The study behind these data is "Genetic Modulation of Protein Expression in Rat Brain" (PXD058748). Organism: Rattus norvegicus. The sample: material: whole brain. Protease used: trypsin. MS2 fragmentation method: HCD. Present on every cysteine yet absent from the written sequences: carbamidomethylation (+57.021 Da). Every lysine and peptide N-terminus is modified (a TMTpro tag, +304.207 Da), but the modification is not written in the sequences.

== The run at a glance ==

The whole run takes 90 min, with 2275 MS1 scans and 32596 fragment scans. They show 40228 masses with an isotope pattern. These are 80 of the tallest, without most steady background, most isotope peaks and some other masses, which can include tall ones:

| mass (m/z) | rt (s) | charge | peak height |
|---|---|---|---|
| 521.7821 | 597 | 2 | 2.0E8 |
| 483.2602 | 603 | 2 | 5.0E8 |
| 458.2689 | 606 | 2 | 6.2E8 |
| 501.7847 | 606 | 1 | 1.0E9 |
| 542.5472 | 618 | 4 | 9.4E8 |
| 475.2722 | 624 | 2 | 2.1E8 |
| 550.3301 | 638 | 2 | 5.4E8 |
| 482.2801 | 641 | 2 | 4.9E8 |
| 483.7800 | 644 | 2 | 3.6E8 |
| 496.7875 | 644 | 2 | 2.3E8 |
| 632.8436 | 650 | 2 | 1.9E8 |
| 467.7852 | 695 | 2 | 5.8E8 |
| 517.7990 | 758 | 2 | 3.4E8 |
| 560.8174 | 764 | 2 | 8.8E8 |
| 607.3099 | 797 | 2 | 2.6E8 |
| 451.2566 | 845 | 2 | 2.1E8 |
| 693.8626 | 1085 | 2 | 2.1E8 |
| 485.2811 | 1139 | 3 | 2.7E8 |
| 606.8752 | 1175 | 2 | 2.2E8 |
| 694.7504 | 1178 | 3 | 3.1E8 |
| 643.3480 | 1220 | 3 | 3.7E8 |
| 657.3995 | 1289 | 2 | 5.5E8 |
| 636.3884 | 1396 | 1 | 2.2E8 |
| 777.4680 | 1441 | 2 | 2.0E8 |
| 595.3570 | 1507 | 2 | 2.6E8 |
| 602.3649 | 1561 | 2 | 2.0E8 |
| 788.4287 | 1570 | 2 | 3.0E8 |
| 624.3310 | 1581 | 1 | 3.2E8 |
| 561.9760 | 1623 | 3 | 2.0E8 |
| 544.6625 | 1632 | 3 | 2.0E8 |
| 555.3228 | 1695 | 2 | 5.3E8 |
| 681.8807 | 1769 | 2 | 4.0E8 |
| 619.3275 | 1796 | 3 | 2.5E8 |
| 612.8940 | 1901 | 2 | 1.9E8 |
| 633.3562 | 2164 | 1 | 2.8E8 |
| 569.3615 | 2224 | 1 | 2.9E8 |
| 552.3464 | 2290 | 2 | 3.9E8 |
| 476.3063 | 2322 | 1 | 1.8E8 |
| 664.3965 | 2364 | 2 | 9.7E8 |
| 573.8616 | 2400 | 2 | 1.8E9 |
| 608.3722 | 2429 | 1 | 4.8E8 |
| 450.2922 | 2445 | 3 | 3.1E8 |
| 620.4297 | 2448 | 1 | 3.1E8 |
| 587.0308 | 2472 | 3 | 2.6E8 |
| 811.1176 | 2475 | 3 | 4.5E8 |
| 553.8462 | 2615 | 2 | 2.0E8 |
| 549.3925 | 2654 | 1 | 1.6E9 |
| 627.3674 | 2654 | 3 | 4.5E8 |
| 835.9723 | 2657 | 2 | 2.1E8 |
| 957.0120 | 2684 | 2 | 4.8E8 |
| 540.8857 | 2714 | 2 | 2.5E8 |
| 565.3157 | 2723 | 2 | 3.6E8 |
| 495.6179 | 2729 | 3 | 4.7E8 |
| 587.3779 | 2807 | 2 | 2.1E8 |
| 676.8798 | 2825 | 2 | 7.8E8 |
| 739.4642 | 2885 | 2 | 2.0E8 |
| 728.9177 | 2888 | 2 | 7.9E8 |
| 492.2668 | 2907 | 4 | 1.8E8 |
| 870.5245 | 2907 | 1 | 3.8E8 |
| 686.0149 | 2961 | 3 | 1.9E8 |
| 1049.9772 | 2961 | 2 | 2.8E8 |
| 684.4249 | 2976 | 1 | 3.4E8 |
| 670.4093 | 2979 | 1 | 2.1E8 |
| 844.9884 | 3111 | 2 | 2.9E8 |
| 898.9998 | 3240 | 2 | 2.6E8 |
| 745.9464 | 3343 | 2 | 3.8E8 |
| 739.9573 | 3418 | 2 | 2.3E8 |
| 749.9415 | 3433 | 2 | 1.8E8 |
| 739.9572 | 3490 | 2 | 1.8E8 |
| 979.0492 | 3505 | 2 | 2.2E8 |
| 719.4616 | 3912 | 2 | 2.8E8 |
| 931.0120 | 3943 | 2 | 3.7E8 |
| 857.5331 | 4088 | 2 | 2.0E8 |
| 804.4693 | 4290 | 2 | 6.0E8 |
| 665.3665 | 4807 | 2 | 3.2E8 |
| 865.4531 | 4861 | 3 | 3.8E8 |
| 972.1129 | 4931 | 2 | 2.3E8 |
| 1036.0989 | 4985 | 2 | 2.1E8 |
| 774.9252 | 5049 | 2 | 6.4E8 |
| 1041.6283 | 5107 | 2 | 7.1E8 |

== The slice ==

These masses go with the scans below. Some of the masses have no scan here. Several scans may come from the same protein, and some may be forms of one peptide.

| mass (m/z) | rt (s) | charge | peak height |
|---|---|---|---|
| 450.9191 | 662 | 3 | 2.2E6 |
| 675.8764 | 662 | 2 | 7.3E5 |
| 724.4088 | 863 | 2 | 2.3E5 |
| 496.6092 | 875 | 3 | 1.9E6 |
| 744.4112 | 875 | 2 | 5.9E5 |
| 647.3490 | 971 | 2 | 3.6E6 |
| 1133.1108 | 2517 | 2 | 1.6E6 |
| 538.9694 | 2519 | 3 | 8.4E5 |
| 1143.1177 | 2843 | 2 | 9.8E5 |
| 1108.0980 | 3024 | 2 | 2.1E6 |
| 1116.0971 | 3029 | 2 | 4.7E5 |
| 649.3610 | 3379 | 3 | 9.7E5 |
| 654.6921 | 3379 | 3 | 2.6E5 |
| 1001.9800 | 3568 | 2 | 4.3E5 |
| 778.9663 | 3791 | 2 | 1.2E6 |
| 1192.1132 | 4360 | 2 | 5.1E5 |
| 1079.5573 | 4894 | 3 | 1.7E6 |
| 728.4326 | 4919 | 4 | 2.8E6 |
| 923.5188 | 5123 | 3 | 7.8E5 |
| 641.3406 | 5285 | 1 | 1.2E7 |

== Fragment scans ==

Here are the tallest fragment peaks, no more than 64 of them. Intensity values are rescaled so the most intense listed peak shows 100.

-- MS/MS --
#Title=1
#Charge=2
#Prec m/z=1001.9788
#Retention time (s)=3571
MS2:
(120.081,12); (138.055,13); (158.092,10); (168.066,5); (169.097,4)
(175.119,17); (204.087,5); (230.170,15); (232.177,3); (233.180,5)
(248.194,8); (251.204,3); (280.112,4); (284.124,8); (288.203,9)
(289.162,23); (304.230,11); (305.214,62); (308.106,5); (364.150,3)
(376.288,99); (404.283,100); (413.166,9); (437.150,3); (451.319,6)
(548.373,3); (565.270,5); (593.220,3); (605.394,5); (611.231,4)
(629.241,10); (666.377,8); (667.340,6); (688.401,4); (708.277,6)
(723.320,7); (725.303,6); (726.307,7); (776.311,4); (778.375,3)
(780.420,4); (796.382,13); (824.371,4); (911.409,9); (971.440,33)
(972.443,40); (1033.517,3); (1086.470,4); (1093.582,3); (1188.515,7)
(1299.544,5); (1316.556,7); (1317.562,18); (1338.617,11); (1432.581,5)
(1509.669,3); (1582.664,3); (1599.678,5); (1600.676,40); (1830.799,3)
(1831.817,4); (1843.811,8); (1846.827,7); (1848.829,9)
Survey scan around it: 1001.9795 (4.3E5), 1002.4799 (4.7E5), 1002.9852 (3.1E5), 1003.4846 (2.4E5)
Candidate: VPADETDFVCFEGGR
Estimated confidence: firm, 99%
Peak identities: y(1) = 175.119 | y(3) = 289.162 | y(5) = 565.270 | y(6) = 725.303 | y(7) = 824.371 | y(8) = 971.440 | y(9) = 1086.470 | y(11) = 1316.556 | y(14) = 1599.678 | b(1) = 404.283 | y(1)-NH3 = 158.092 | y(6)-NH3 = 708.277 | a(1) = 376.288 | internal PA = 169.097 | internal CF-CO = 280.112 | internal PAD = 284.124 | internal CF = 308.106 | internal TDF = 364.150 | internal PADE = 413.166 | internal CFE = 437.150 | internal PADETD = 629.241 | Imm-F = 120.081 | intact tag = 305.214 | y(8) M+1 = 972.443

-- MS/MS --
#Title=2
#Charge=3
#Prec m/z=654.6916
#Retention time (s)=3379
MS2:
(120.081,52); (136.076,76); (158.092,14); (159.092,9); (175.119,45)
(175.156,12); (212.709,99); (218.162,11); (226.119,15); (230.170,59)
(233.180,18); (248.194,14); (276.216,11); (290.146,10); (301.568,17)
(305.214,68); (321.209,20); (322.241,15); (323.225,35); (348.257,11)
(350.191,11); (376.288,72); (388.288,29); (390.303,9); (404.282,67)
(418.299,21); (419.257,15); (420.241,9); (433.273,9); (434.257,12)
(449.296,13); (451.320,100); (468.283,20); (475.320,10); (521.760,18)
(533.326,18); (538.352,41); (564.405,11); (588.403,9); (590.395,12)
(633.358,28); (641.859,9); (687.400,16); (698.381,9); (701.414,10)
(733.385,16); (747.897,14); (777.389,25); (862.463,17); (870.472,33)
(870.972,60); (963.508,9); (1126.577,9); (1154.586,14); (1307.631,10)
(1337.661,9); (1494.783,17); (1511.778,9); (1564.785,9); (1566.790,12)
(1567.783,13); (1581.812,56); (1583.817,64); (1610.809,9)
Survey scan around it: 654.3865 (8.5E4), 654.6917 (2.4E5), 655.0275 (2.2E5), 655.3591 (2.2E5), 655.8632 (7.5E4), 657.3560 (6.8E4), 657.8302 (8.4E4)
Candidate: VM(+15.99)EAFEQAERK
Estimated confidence: good, 90%
Peak identities: y(1) = 451.320 | y(5)(2+) = 468.283 | y(8)(2+) = 641.859 | b(1) = 404.282 | y(2)-NH3 = 590.395 | y(10)-CH4SO = 1494.783 | b(4)-CH4SO = 687.400 | b(4)-H2O = 733.385 | b(6)-CH4SO = 963.508 | a(1) = 376.288 | p-CH4SO(3+) = 633.358 | Imm-F = 120.081 | intact tag = 305.214

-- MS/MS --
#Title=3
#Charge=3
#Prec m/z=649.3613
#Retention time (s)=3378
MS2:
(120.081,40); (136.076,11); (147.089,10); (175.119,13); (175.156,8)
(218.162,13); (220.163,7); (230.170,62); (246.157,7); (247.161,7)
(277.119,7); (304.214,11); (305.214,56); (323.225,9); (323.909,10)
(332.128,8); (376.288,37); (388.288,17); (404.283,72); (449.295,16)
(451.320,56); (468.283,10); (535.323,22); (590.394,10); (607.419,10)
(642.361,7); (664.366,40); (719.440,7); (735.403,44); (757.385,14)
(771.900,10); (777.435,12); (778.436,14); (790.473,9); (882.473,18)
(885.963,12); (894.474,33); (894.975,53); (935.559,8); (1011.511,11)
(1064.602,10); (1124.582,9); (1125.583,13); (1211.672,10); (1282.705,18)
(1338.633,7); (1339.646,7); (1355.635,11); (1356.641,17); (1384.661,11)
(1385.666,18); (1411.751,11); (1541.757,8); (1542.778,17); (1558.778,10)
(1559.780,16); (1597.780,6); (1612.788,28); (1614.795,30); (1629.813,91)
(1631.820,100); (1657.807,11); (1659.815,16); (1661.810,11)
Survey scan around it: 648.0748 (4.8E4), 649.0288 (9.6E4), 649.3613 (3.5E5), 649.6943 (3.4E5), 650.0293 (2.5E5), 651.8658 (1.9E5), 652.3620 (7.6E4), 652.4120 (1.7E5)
Relative to scan 2, the neutral mass is about 15.99 Da lighter. The peaks in common include that scan's b(1), y(1) and y(5)(2+).
Candidate: VMEAFEQAERK
Estimated confidence: firm, 99%
Peak identities: y(1) = 451.320 | y(2) = 607.419 | y(2)(2+) = 304.214 | y(5) = 935.559 | y(5)(2+) = 468.283 | y(6) = 1064.602 | y(7) = 1211.672 | y(8) = 1282.705 | y(9) = 1411.751 | y(10) = 1542.778 | y(10)(2+) = 771.900 | b(1) = 404.283 | b(2) = 535.323 | b(3) = 664.366 | b(4) = 735.403 | b(5) = 882.473 | b(6) = 1011.511 | b(9) = 1339.646 | y(2)-NH3 = 590.394 | y(3)-NH3 = 719.440 | y(4)-NH3 = 790.473 | a(1) = 376.288 | internal MEA = 332.128 | Imm-F = 120.081 | intact tag = 305.214

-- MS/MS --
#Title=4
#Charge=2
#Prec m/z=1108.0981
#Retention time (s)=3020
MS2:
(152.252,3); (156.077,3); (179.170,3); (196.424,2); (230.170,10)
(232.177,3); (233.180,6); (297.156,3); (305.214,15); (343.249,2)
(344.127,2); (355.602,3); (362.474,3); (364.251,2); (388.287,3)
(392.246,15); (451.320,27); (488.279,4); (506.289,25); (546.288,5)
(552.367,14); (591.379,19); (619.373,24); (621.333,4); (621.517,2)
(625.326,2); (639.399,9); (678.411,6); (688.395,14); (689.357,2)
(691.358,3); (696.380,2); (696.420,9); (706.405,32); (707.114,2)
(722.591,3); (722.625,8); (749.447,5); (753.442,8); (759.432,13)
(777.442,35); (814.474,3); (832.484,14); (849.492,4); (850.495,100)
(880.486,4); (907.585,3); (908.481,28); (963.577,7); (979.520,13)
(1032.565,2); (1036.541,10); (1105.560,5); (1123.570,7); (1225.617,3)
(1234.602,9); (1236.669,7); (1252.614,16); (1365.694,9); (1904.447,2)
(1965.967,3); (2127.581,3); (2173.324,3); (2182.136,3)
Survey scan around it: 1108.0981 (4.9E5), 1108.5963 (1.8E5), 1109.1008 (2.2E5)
Candidate: SNLSAMAGSEIPGGSTK
Estimated confidence: firm, 99%
Peak identities: y(1) = 451.320 | y(2) = 552.367 | y(3) = 639.399 | y(4) = 696.420 | y(5) = 753.442 | y(6) = 850.495 | y(7) = 963.577 | y(10) = 1236.669 | b(1) = 392.246 | b(2) = 506.289 | b(3) = 619.373 | b(4) = 706.405 | b(5) = 777.442 | b(6) = 908.481 | b(7) = 979.520 | b(8) = 1036.541 | b(9) = 1123.570 | b(10) = 1252.614 | b(11) = 1365.694 | y(4)-H2O = 678.411 | y(6)-H2O = 832.484 | b(2)-H2O = 488.279 | b(4)-H2O = 688.395 | b(5)-H2O = 759.432 | b(9)-H2O = 1105.560 | b(10)-H2O = 1234.602 | a(1) = 364.251 | a(3) = 591.379 | a(5) = 749.447 | a(6) = 880.486 | intact tag = 305.214

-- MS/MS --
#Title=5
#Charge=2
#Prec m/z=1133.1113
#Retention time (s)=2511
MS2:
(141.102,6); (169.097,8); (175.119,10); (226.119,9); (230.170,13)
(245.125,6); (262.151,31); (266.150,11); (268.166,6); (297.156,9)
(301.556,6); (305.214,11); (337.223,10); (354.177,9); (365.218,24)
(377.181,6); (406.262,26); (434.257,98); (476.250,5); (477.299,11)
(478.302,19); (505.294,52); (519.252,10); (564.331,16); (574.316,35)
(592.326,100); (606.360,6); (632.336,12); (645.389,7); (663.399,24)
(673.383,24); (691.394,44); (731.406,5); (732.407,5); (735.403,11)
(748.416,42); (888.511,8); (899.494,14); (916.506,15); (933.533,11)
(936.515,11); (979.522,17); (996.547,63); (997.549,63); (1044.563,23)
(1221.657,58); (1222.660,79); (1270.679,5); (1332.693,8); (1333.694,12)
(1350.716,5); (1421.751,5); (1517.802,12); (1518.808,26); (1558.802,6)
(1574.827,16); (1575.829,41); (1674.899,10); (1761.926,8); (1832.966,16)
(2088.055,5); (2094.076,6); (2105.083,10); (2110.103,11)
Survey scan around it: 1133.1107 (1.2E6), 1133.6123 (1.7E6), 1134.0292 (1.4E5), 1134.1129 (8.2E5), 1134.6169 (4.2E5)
Candidate: EASVGPAQPQPPAVIQESR
Estimated confidence: firm, 99%
Peak identities: y(1) = 175.119 | y(2) = 262.151 | y(4) = 519.252 | y(5) = 632.336 | y(6) = 731.406 | y(8) = 899.494 | y(9) = 996.547 | y(11) = 1221.657 | y(14) = 1517.802 | y(15) = 1574.827 | b(1) = 434.257 | b(2) = 505.294 | b(3) = 592.326 | b(4) = 691.394 | b(5) = 748.416 | b(7) = 916.506 | b(8) = 1044.563 | y(2)-NH3 = 245.125 | y(9)-NH3 = 979.522 | y(12)-NH3 = 1332.693 | b(3)-H2O = 574.316 | b(4)-H2O = 673.383 | a(1) = 406.262 | a(2) = 477.299 | a(3) = 564.331 | a(4) = 663.399 | a(7) = 888.511 | internal PA-CO = 141.102 | internal PA = 169.097 | internal QP = 226.119 | internal PPA = 266.150 | internal PAV = 268.166 | internal PAQ = 297.156 | internal QPQ = 354.177 | internal PPAV = 365.218 | internal PPAVI = 478.302 | internal PPAVIQ = 606.360 | intact tag = 305.214 | y(9) M+1 = 997.549 | y(11) M+1 = 1222.660 | y(12)-NH3 M+1 = 1333.694

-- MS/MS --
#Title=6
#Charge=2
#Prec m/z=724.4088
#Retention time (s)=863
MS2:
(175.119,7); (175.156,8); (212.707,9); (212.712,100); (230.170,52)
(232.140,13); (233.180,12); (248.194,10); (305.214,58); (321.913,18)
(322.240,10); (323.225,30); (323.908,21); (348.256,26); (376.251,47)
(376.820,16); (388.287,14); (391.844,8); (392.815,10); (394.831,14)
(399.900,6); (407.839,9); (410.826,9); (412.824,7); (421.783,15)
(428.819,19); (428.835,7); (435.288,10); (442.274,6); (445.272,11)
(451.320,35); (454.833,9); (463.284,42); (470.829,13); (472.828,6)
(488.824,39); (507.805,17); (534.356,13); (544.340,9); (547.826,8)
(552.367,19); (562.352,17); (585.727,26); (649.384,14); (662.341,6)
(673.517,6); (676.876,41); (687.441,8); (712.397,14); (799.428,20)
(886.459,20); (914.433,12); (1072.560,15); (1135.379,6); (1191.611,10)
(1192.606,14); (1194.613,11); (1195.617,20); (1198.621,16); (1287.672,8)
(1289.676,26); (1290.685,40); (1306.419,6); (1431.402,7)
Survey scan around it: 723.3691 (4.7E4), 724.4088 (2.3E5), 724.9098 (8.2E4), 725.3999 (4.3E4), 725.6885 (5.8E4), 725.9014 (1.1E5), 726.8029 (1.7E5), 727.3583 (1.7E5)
Candidate: ASVSSCTK
Estimated confidence: firm, 99%
Peak identities: y(1) = 451.320 | y(2) = 552.367 | y(3) = 712.397 | y(4) = 799.428 | y(5) = 886.459 | y(7) = 1072.560 | b(1) = 376.251 | b(2) = 463.284 | b(3) = 562.352 | b(4) = 649.384 | b(2)-H2O = 445.272 | b(3)-H2O = 544.340 | a(1) = 348.256 | a(2) = 435.288 | a(3) = 534.356 | intact tag = 305.214

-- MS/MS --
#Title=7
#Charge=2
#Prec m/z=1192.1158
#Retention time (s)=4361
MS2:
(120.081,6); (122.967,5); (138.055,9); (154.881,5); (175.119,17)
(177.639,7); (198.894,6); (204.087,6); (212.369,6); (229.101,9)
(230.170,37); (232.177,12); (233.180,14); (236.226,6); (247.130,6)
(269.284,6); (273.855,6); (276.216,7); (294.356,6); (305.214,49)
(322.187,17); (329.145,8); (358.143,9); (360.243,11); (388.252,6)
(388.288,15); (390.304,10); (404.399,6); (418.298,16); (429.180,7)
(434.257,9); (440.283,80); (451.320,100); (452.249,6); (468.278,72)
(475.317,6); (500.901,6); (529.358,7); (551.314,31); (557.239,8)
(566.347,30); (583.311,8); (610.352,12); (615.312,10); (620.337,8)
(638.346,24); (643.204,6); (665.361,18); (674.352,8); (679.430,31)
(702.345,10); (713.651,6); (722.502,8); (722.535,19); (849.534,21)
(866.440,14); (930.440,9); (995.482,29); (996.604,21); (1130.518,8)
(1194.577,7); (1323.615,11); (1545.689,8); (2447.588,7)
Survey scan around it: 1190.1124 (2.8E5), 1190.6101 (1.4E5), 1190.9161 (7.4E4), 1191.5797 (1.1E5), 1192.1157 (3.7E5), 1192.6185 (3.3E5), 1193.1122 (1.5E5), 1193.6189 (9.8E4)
Candidate: YM(+15.99)SPMEAQEFGILDK
Estimated confidence: firm, 99%
Peak identities: y(1) = 451.320 | y(2) = 566.347 | y(3) = 679.430 | y(5) = 849.534 | y(6) = 996.604 | b(1) = 468.278 | b(2) = 615.312 | b(3) = 702.345 | b(5) = 930.440 | b(7) = 1130.518 | b(2)-CH4SO = 551.314 | b(3)-CH4SO = 638.346 | b(5)-CH4SO = 866.440 | b(6)-CH4SO = 995.482 | b(8)-CH4SO = 1194.577 | b(9)-CH4SO = 1323.615 | a(1) = 440.283 | a(3) = 674.352 | internal PM = 229.101 | internal EAQ = 329.145 | internal PME = 358.143 | internal PMEA = 429.180 | internal PMEAQ = 557.239 | Imm-F = 120.081 | intact tag = 305.214

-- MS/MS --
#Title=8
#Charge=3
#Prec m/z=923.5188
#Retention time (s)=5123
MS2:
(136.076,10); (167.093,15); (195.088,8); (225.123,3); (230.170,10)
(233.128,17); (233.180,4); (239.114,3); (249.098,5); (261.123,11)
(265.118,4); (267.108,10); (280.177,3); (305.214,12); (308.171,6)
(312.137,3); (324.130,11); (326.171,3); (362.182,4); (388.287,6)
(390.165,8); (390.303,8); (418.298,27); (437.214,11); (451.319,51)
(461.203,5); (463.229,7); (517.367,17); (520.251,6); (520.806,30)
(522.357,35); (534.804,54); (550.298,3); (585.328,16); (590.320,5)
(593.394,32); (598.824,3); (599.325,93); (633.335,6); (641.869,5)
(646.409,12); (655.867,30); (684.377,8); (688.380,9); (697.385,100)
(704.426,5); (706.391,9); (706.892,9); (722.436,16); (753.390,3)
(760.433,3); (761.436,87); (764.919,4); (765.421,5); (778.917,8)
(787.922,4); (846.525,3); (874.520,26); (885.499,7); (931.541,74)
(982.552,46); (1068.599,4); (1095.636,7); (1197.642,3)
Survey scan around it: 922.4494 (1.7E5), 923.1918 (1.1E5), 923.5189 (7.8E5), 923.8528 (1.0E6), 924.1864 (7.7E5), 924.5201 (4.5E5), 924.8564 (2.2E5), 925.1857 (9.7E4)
Candidate: LVEDIGHELTYVLPYEAAK
Estimated confidence: firm, 99%
Peak identities: y(1) = 451.319 | y(2) = 522.357 | y(3) = 593.394 | y(4) = 722.436 | y(5) = 885.499 | y(6) = 982.552 | y(7) = 1095.636 | b(1) = 418.298 | b(2) = 517.367 | b(3) = 646.409 | b(4) = 761.436 | b(5) = 874.520 | b(6) = 931.541 | b(7) = 1068.599 | b(7)(2+) = 534.804 | b(8) = 1197.642 | b(8)(2+) = 599.325 | b(9)(2+) = 655.867 | b(10)(2+) = 706.391 | b(11)(2+) = 787.922 | y(4)-H2O = 704.426 | b(8)-H2O(2+) = 590.320 | b(10)-H2O(2+) = 697.385 | b(11)-H2O(2+) = 778.917 | a(1) = 390.303 | a(5) = 846.525 | internal GH-CO = 167.093 | internal GH = 195.088 | internal PY-CO = 233.128 | internal HE-CO = 239.114 | internal HE-H2O = 249.098 | internal PY = 261.123 | internal TY = 265.118 | internal HE = 267.108 | internal IGH = 308.171 | internal GHE = 324.130 | internal PYE = 390.165 | internal IGHE = 437.214 | internal PYEA = 461.203 | Imm-Y = 136.076 | intact tag = 305.214 | b(10)(2+) M+1 = 706.892

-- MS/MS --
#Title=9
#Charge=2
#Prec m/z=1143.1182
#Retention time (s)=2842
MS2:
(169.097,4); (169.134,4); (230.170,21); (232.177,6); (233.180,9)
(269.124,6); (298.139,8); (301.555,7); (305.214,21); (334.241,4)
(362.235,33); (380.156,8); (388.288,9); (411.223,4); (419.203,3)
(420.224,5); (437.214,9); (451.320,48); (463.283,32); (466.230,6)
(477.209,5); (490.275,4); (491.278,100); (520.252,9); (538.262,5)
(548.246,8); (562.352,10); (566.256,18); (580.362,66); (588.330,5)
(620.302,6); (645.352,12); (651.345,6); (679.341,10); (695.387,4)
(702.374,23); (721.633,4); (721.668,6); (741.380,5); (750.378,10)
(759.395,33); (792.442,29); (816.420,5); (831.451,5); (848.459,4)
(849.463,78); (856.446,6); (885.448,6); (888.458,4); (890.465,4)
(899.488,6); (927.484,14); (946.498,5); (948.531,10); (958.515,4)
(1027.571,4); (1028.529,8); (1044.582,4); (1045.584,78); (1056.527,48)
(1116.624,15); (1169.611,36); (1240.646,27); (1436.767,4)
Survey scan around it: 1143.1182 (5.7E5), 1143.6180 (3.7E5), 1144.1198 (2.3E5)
Candidate: GEPGGGPAELAPVGPDEK
Estimated confidence: firm, 99%
Peak identities: y(1) = 451.320 | y(2) = 580.362 | y(3) = 695.387 | y(4) = 792.442 | y(5) = 849.463 | y(6) = 948.531 | y(7) = 1045.584 | y(8) = 1116.624 | b(1) = 362.235 | b(2) = 491.278 | b(3) = 588.330 | b(4) = 645.352 | b(5) = 702.374 | b(6) = 759.395 | b(7) = 856.446 | b(8) = 927.484 | b(9) = 1056.527 | b(10) = 1169.611 | b(11) = 1240.646 | b(13) = 1436.767 | y(2)-H2O = 562.352 | y(5)-H2O = 831.451 | y(7)-H2O = 1027.571 | b(6)-H2O = 741.380 | a(1) = 334.241 | a(2) = 463.283 | a(8) = 899.488 | a(9) = 1028.529 | internal PA = 169.097 | internal PGGG = 269.124 | internal PAE = 298.139 | internal PAEL = 411.223 | internal PGGGPA = 437.214 | internal PVGPD = 466.230 | intact tag = 305.214

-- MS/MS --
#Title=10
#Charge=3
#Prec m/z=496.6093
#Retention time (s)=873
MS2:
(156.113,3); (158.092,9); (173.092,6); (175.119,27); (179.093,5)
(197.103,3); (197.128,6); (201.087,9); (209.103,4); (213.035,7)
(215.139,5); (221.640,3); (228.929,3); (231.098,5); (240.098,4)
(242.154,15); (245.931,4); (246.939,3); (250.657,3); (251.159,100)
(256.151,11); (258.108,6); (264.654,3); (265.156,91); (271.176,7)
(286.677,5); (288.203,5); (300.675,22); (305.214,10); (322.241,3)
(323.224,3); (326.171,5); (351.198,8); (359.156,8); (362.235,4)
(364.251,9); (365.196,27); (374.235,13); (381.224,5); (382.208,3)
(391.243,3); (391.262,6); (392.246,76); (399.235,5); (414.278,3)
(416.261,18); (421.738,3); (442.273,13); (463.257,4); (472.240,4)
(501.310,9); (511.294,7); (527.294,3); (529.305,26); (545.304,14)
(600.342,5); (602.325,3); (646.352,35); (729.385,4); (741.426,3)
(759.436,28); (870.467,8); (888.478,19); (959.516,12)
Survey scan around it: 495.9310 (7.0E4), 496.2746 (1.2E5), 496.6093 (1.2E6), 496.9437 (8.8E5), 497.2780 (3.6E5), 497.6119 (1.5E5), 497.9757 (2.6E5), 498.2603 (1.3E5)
Candidate: SHAELTEQIR
Estimated confidence: firm, 99%
Peak identities: y(1) = 175.119 | y(2) = 288.203 | y(3) = 416.261 | y(4) = 545.304 | y(5) = 646.352 | y(6) = 759.436 | y(7) = 888.478 | y(8) = 959.516 | b(1) = 392.246 | b(2) = 529.305 | b(2)(2+) = 265.156 | b(3) = 600.342 | b(3)(2+) = 300.675 | b(4) = 729.385 | b(4)(2+) = 365.196 | b(5)(2+) = 421.738 | y(1)-NH3 = 158.092 | y(2)-NH3 = 271.176 | y(3)-NH3 = 399.235 | y(4)-H2O = 527.294 | y(6)-H2O = 741.426 | y(7)-H2O = 870.467 | b(2)-H2O = 511.294 | b(2)-H2O(2+) = 256.151 | b(6)-H2O(2+) = 463.257 | a(1) = 364.251 | a(2) = 501.310 | internal AE-CO = 173.092 | internal LT-H2O = 197.128 | internal AE = 201.087 | internal HA = 209.103 | internal LT = 215.139 | internal TE = 231.098 | internal EQ-H2O = 240.098 | internal EQ = 258.108 | internal TEQ = 359.156 | internal LTEQ = 472.240 | intact tag = 305.214

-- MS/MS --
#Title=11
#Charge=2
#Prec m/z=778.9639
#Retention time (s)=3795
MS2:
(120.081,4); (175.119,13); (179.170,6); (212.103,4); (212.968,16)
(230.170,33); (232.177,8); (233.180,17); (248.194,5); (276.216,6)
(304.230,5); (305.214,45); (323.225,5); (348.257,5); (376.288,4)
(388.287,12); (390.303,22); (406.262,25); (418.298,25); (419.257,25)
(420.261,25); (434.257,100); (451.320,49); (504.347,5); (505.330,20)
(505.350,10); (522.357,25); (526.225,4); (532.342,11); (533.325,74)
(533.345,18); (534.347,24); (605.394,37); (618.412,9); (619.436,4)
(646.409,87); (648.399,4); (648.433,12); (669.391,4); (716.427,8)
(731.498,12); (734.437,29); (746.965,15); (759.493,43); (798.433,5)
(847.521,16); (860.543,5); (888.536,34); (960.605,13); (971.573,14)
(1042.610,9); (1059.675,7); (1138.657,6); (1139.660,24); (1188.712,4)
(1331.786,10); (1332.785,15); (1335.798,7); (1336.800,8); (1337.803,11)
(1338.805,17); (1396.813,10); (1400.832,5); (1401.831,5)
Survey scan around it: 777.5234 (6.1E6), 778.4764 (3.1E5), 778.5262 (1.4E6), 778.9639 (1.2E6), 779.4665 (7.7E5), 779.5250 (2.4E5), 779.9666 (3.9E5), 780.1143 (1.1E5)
Candidate: EVLIEM(+15.99)AK
Estimated confidence: firm, 99%
Peak identities: y(1) = 451.320 | y(2) = 522.357 | y(3) = 669.391 | y(4) = 798.433 | b(1) = 434.257 | b(2) = 533.325 | b(3) = 646.409 | b(4) = 759.493 | b(5) = 888.536 | y(2)-H2O = 504.347 | y(3)-CH4SO = 605.394 | y(4)-CH4SO = 734.437 | y(5)-CH4SO = 847.521 | y(6)-CH4SO = 960.605 | y(7)-CH4SO = 1059.675 | b(6)-CH4SO = 971.573 | b(7)-CH4SO = 1042.610 | a(1) = 406.262 | a(2) = 505.330 | a(3) = 618.412 | a(4) = 731.498 | a(5) = 860.543 | p-CH4SO(2+) = 746.965 | intact tag = 305.214

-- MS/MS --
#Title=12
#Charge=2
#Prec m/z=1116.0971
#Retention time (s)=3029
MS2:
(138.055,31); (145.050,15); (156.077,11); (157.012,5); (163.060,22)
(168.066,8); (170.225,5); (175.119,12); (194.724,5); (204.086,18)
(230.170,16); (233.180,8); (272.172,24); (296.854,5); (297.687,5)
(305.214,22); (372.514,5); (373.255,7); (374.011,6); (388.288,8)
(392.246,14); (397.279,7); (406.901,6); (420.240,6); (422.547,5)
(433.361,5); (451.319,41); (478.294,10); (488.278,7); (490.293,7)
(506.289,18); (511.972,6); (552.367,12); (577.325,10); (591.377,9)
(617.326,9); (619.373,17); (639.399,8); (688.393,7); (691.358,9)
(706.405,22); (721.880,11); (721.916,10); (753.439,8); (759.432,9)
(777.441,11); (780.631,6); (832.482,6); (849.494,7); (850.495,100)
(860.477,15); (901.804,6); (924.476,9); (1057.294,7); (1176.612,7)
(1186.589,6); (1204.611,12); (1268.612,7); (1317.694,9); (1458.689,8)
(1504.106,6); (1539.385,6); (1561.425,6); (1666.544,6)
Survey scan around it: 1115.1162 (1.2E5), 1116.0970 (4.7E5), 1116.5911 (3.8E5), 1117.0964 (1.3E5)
Compared with scan 4, this peptide measures about 16.00 Da heavier. Shared peaks include that scan's b(3), b(4), b(5), y(1), y(2), y(3), y(5) and y(6). Moved by the same mass: scan 4's b(6) to 924.476, b(10) to 1268.612.
Candidate: SNLSAM(+15.99)AGSEIPGGSTK
Estimated confidence: firm, 99%
Peak identities: y(1) = 451.319 | y(2) = 552.367 | y(3) = 639.399 | y(5) = 753.439 | y(6) = 850.495 | b(1) = 392.246 | b(2) = 506.289 | b(3) = 619.373 | b(4) = 706.405 | b(5) = 777.441 | b(6) = 924.476 | b(10) = 1268.612 | y(6)-H2O = 832.482 | b(2)-H2O = 488.278 | b(4)-H2O = 688.393 | b(5)-H2O = 759.432 | b(6)-CH4SO = 860.477 | b(10)-CH4SO = 1204.611 | b(11)-CH4SO = 1317.694 | a(2) = 478.294 | a(3) = 591.377 | intact tag = 305.214

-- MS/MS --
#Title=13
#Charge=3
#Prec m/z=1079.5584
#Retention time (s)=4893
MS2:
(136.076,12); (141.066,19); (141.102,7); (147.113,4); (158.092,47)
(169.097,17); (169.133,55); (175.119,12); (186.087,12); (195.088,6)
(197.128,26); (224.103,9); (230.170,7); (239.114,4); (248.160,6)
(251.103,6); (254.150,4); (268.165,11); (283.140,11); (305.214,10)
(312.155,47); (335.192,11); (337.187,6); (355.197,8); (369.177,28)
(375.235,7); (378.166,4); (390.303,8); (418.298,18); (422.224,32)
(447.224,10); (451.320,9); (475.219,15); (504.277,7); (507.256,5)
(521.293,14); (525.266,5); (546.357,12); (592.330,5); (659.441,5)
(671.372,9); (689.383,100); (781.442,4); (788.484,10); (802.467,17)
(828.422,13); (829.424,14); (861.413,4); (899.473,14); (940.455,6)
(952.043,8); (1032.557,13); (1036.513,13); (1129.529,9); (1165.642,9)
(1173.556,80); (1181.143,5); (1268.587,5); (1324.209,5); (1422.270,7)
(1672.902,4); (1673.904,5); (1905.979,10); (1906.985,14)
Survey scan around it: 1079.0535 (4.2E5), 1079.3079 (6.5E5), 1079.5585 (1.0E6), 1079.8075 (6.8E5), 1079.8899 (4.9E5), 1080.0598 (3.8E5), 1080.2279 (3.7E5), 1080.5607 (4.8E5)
Candidate: LQLEYVDVVFANRPDPNTPMEETVR
Estimated confidence: good, 90%
Peak identities: y(1) = 175.119 | y(3) = 375.235 | y(4) = 504.277 | y(7) = 861.413 | y(10) = 1173.556 | y(18)(2+) = 1036.513 | y(24)(3+) = 940.455 | b(1) = 418.298 | b(2) = 546.357 | b(3) = 659.441 | b(4) = 788.484 | b(7) = 1165.642 | b(15)(2+) = 1032.557 | y(1)-NH3 = 158.092 | a(1) = 390.303 | internal YVD = 378.166 | Imm-Y = 136.076 | intact tag = 305.214

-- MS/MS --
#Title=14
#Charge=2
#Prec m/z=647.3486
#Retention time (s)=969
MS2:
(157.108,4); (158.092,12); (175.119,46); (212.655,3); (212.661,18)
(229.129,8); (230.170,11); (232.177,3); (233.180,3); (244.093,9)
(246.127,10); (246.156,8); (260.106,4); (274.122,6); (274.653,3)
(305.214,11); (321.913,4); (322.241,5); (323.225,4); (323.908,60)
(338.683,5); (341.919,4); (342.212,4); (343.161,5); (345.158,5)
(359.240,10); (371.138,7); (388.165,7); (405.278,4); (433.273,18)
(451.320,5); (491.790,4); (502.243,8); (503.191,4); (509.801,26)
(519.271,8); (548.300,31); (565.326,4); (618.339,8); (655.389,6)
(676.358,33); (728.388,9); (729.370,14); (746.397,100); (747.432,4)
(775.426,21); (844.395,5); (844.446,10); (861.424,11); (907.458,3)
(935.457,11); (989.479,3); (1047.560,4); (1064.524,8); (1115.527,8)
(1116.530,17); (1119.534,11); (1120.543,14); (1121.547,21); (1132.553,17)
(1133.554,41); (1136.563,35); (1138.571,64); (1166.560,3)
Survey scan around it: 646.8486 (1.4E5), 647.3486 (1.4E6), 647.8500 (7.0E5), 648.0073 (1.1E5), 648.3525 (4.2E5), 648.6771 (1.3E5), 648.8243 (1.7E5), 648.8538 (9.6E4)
Candidate: QDQVCIAR
Estimated confidence: firm, 99%
Peak identities: y(1) = 175.119 | y(2) = 246.156 | y(3) = 359.240 | y(4) = 519.271 | y(5) = 618.339 | y(6) = 746.397 | y(7) = 861.424 | b(1) = 433.273 | b(2) = 548.300 | b(3) = 676.358 | b(4) = 775.426 | b(5) = 935.457 | y(1)-H2O = 157.108 | y(1)-NH3 = 158.092 | y(2)-NH3 = 229.129 | y(3)-NH3 = 342.212 | y(4)-NH3 = 502.243 | y(6)-NH3 = 729.370 | y(7)-NH3 = 844.395 | a(1) = 405.278 | a(4) = 747.432 | a(5) = 907.458 | internal DQ = 244.093 | internal CI-CO = 246.127 | internal VC = 260.106 | internal CI = 274.122 | internal DQV = 343.161 | internal CIA = 345.158 | internal QVC = 388.165 | internal DQVC = 503.191 | intact tag = 305.214

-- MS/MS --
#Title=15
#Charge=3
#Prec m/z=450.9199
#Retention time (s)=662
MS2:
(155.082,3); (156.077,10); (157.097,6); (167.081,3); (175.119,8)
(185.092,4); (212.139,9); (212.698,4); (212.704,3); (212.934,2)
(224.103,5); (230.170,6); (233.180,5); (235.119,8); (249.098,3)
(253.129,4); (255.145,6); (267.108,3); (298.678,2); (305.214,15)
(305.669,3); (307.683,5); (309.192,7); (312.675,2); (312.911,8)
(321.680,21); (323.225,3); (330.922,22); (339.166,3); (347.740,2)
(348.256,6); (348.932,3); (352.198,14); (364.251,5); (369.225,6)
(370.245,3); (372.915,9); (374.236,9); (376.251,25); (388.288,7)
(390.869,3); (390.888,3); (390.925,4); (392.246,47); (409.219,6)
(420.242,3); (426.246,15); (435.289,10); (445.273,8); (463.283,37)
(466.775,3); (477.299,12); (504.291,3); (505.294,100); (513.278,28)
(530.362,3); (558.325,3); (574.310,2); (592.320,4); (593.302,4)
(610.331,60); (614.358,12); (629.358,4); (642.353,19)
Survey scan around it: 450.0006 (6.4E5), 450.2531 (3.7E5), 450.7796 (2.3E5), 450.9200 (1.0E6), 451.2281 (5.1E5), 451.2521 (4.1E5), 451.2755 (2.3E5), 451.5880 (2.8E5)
Candidate: AEHVPSGPPR
Estimated confidence: firm, 99%
Peak identities: y(1) = 175.119 | y(3) = 369.225 | y(4) = 426.246 | y(5) = 513.278 | y(6) = 610.331 | y(6)(2+) = 305.669 | b(1) = 376.251 | b(2) = 505.294 | b(3) = 642.353 | b(3)(2+) = 321.680 | y(2)-NH3 = 255.145 | y(3)-NH3 = 352.198 | y(4)-NH3 = 409.219 | y(6)-H2O = 592.320 | y(6)-NH3 = 593.302 | b(3)-H2O(2+) = 312.675 | a(1) = 348.256 | a(2) = 477.299 | a(3) = 614.358 | internal GP = 155.082 | internal PS-CO = 157.097 | internal PS-H2O = 167.081 | internal PS = 185.092 | internal EH-H2O = 249.098 | internal EH = 267.108 | internal PSGP = 339.166 | intact tag = 305.214

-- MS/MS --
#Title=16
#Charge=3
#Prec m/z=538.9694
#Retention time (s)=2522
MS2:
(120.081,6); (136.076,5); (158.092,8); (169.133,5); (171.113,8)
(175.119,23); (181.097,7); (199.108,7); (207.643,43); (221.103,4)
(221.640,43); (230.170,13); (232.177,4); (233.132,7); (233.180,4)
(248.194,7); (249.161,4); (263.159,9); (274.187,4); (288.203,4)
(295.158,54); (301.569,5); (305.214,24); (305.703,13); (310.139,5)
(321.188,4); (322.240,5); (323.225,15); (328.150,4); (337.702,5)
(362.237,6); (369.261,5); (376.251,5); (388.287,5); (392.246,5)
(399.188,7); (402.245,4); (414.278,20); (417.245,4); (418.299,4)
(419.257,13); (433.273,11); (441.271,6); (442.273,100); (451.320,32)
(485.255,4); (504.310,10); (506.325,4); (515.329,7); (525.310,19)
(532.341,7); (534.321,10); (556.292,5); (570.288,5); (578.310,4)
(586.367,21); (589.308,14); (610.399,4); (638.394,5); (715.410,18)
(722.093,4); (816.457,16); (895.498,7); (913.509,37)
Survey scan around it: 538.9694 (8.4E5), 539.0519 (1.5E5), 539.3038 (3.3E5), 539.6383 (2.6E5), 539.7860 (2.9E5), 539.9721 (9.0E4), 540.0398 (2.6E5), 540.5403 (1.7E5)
Candidate: HM(+15.99)IPTEALQVR
Estimated confidence: firm, 99%
Peak identities: y(1) = 175.119 | y(2) = 274.187 | y(3) = 402.245 | y(4) = 515.329 | y(5) = 586.367 | y(6) = 715.410 | y(7) = 816.457 | y(8) = 913.509 | b(1) = 442.273 | b(1)(2+) = 221.640 | b(2) = 589.308 | b(2)(2+) = 295.158 | y(1)-NH3 = 158.092 | y(8)-H2O = 895.498 | y(10)-H2O(2+) = 578.310 | b(2)-CH4SO = 525.310 | b(3)-CH4SO = 638.394 | a(1) = 414.278 | internal PT-CO = 171.113 | internal PT-H2O = 181.097 | internal PT = 199.108 | internal PTE-H2O = 310.139 | internal PTE = 328.150 | internal PTEA = 399.188 | intact tag = 305.214

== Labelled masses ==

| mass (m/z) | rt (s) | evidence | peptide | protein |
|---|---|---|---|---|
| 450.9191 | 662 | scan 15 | AEHVPSGPPR | Prrc2c |
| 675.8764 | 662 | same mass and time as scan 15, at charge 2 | AEHVPSGPPR | Prrc2c |
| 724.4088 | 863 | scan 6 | ASVSSCTK | Ogdhl |
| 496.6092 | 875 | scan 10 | SHAELTEQIR | Mia3 |
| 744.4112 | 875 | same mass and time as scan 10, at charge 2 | SHAELTEQIR | Mia3 |
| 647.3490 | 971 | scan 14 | QDQVCIAR | Gspt1 |
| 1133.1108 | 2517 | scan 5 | EASVGPAQPQPPAVIQESR | Ogdhl |
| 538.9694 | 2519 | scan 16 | HM(+15.99)IPTEALQVR | Tiam1 |
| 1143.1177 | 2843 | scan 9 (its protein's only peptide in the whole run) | GEPGGGPAELAPVGPDEK | Foxg1 (rests on one peptide) |
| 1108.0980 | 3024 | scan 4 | SNLSAMAGSEIPGGSTK | Tjp2 |
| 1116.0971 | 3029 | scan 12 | SNLSAM(+15.99)AGSEIPGGSTK | Tjp2 |
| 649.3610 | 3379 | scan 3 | VMEAFEQAERK | Bckdha |
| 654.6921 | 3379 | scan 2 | VM(+15.99)EAFEQAERK | Bckdha |
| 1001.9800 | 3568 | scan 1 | VPADETDFVCFEGGR | Mia3 |
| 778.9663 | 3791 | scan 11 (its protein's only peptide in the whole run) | EVLIEM(+15.99)AK | Mtap (rests on one peptide) |
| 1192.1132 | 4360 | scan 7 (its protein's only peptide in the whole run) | YM(+15.99)SPMEAQEFGILDK | Clpp (rests on one peptide) |
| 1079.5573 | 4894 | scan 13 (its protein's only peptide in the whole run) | LQLEYVDVVFANRPDPNTPMEETVR | Kcnab2 (rests on one peptide) |
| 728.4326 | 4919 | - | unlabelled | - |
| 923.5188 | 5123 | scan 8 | LVEDIGHELTYVLPYEAAK | Abca1 |
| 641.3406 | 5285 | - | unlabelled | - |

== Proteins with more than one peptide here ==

- Scans 1 and 10: 2 peptides of MIA SH3 domain ER export factor 3 (Mia3, A0ABK0LMS4). These scans cover residues 115-129 and 1439-1448 of its 1968 residues.
- Scans 5 and 6: 2 peptides of 2-oxoglutarate dehydrogenase-like, mitochondrial (Ogdhl, D3ZQD3). These scans cover residues 80-106 of its 1010 residues.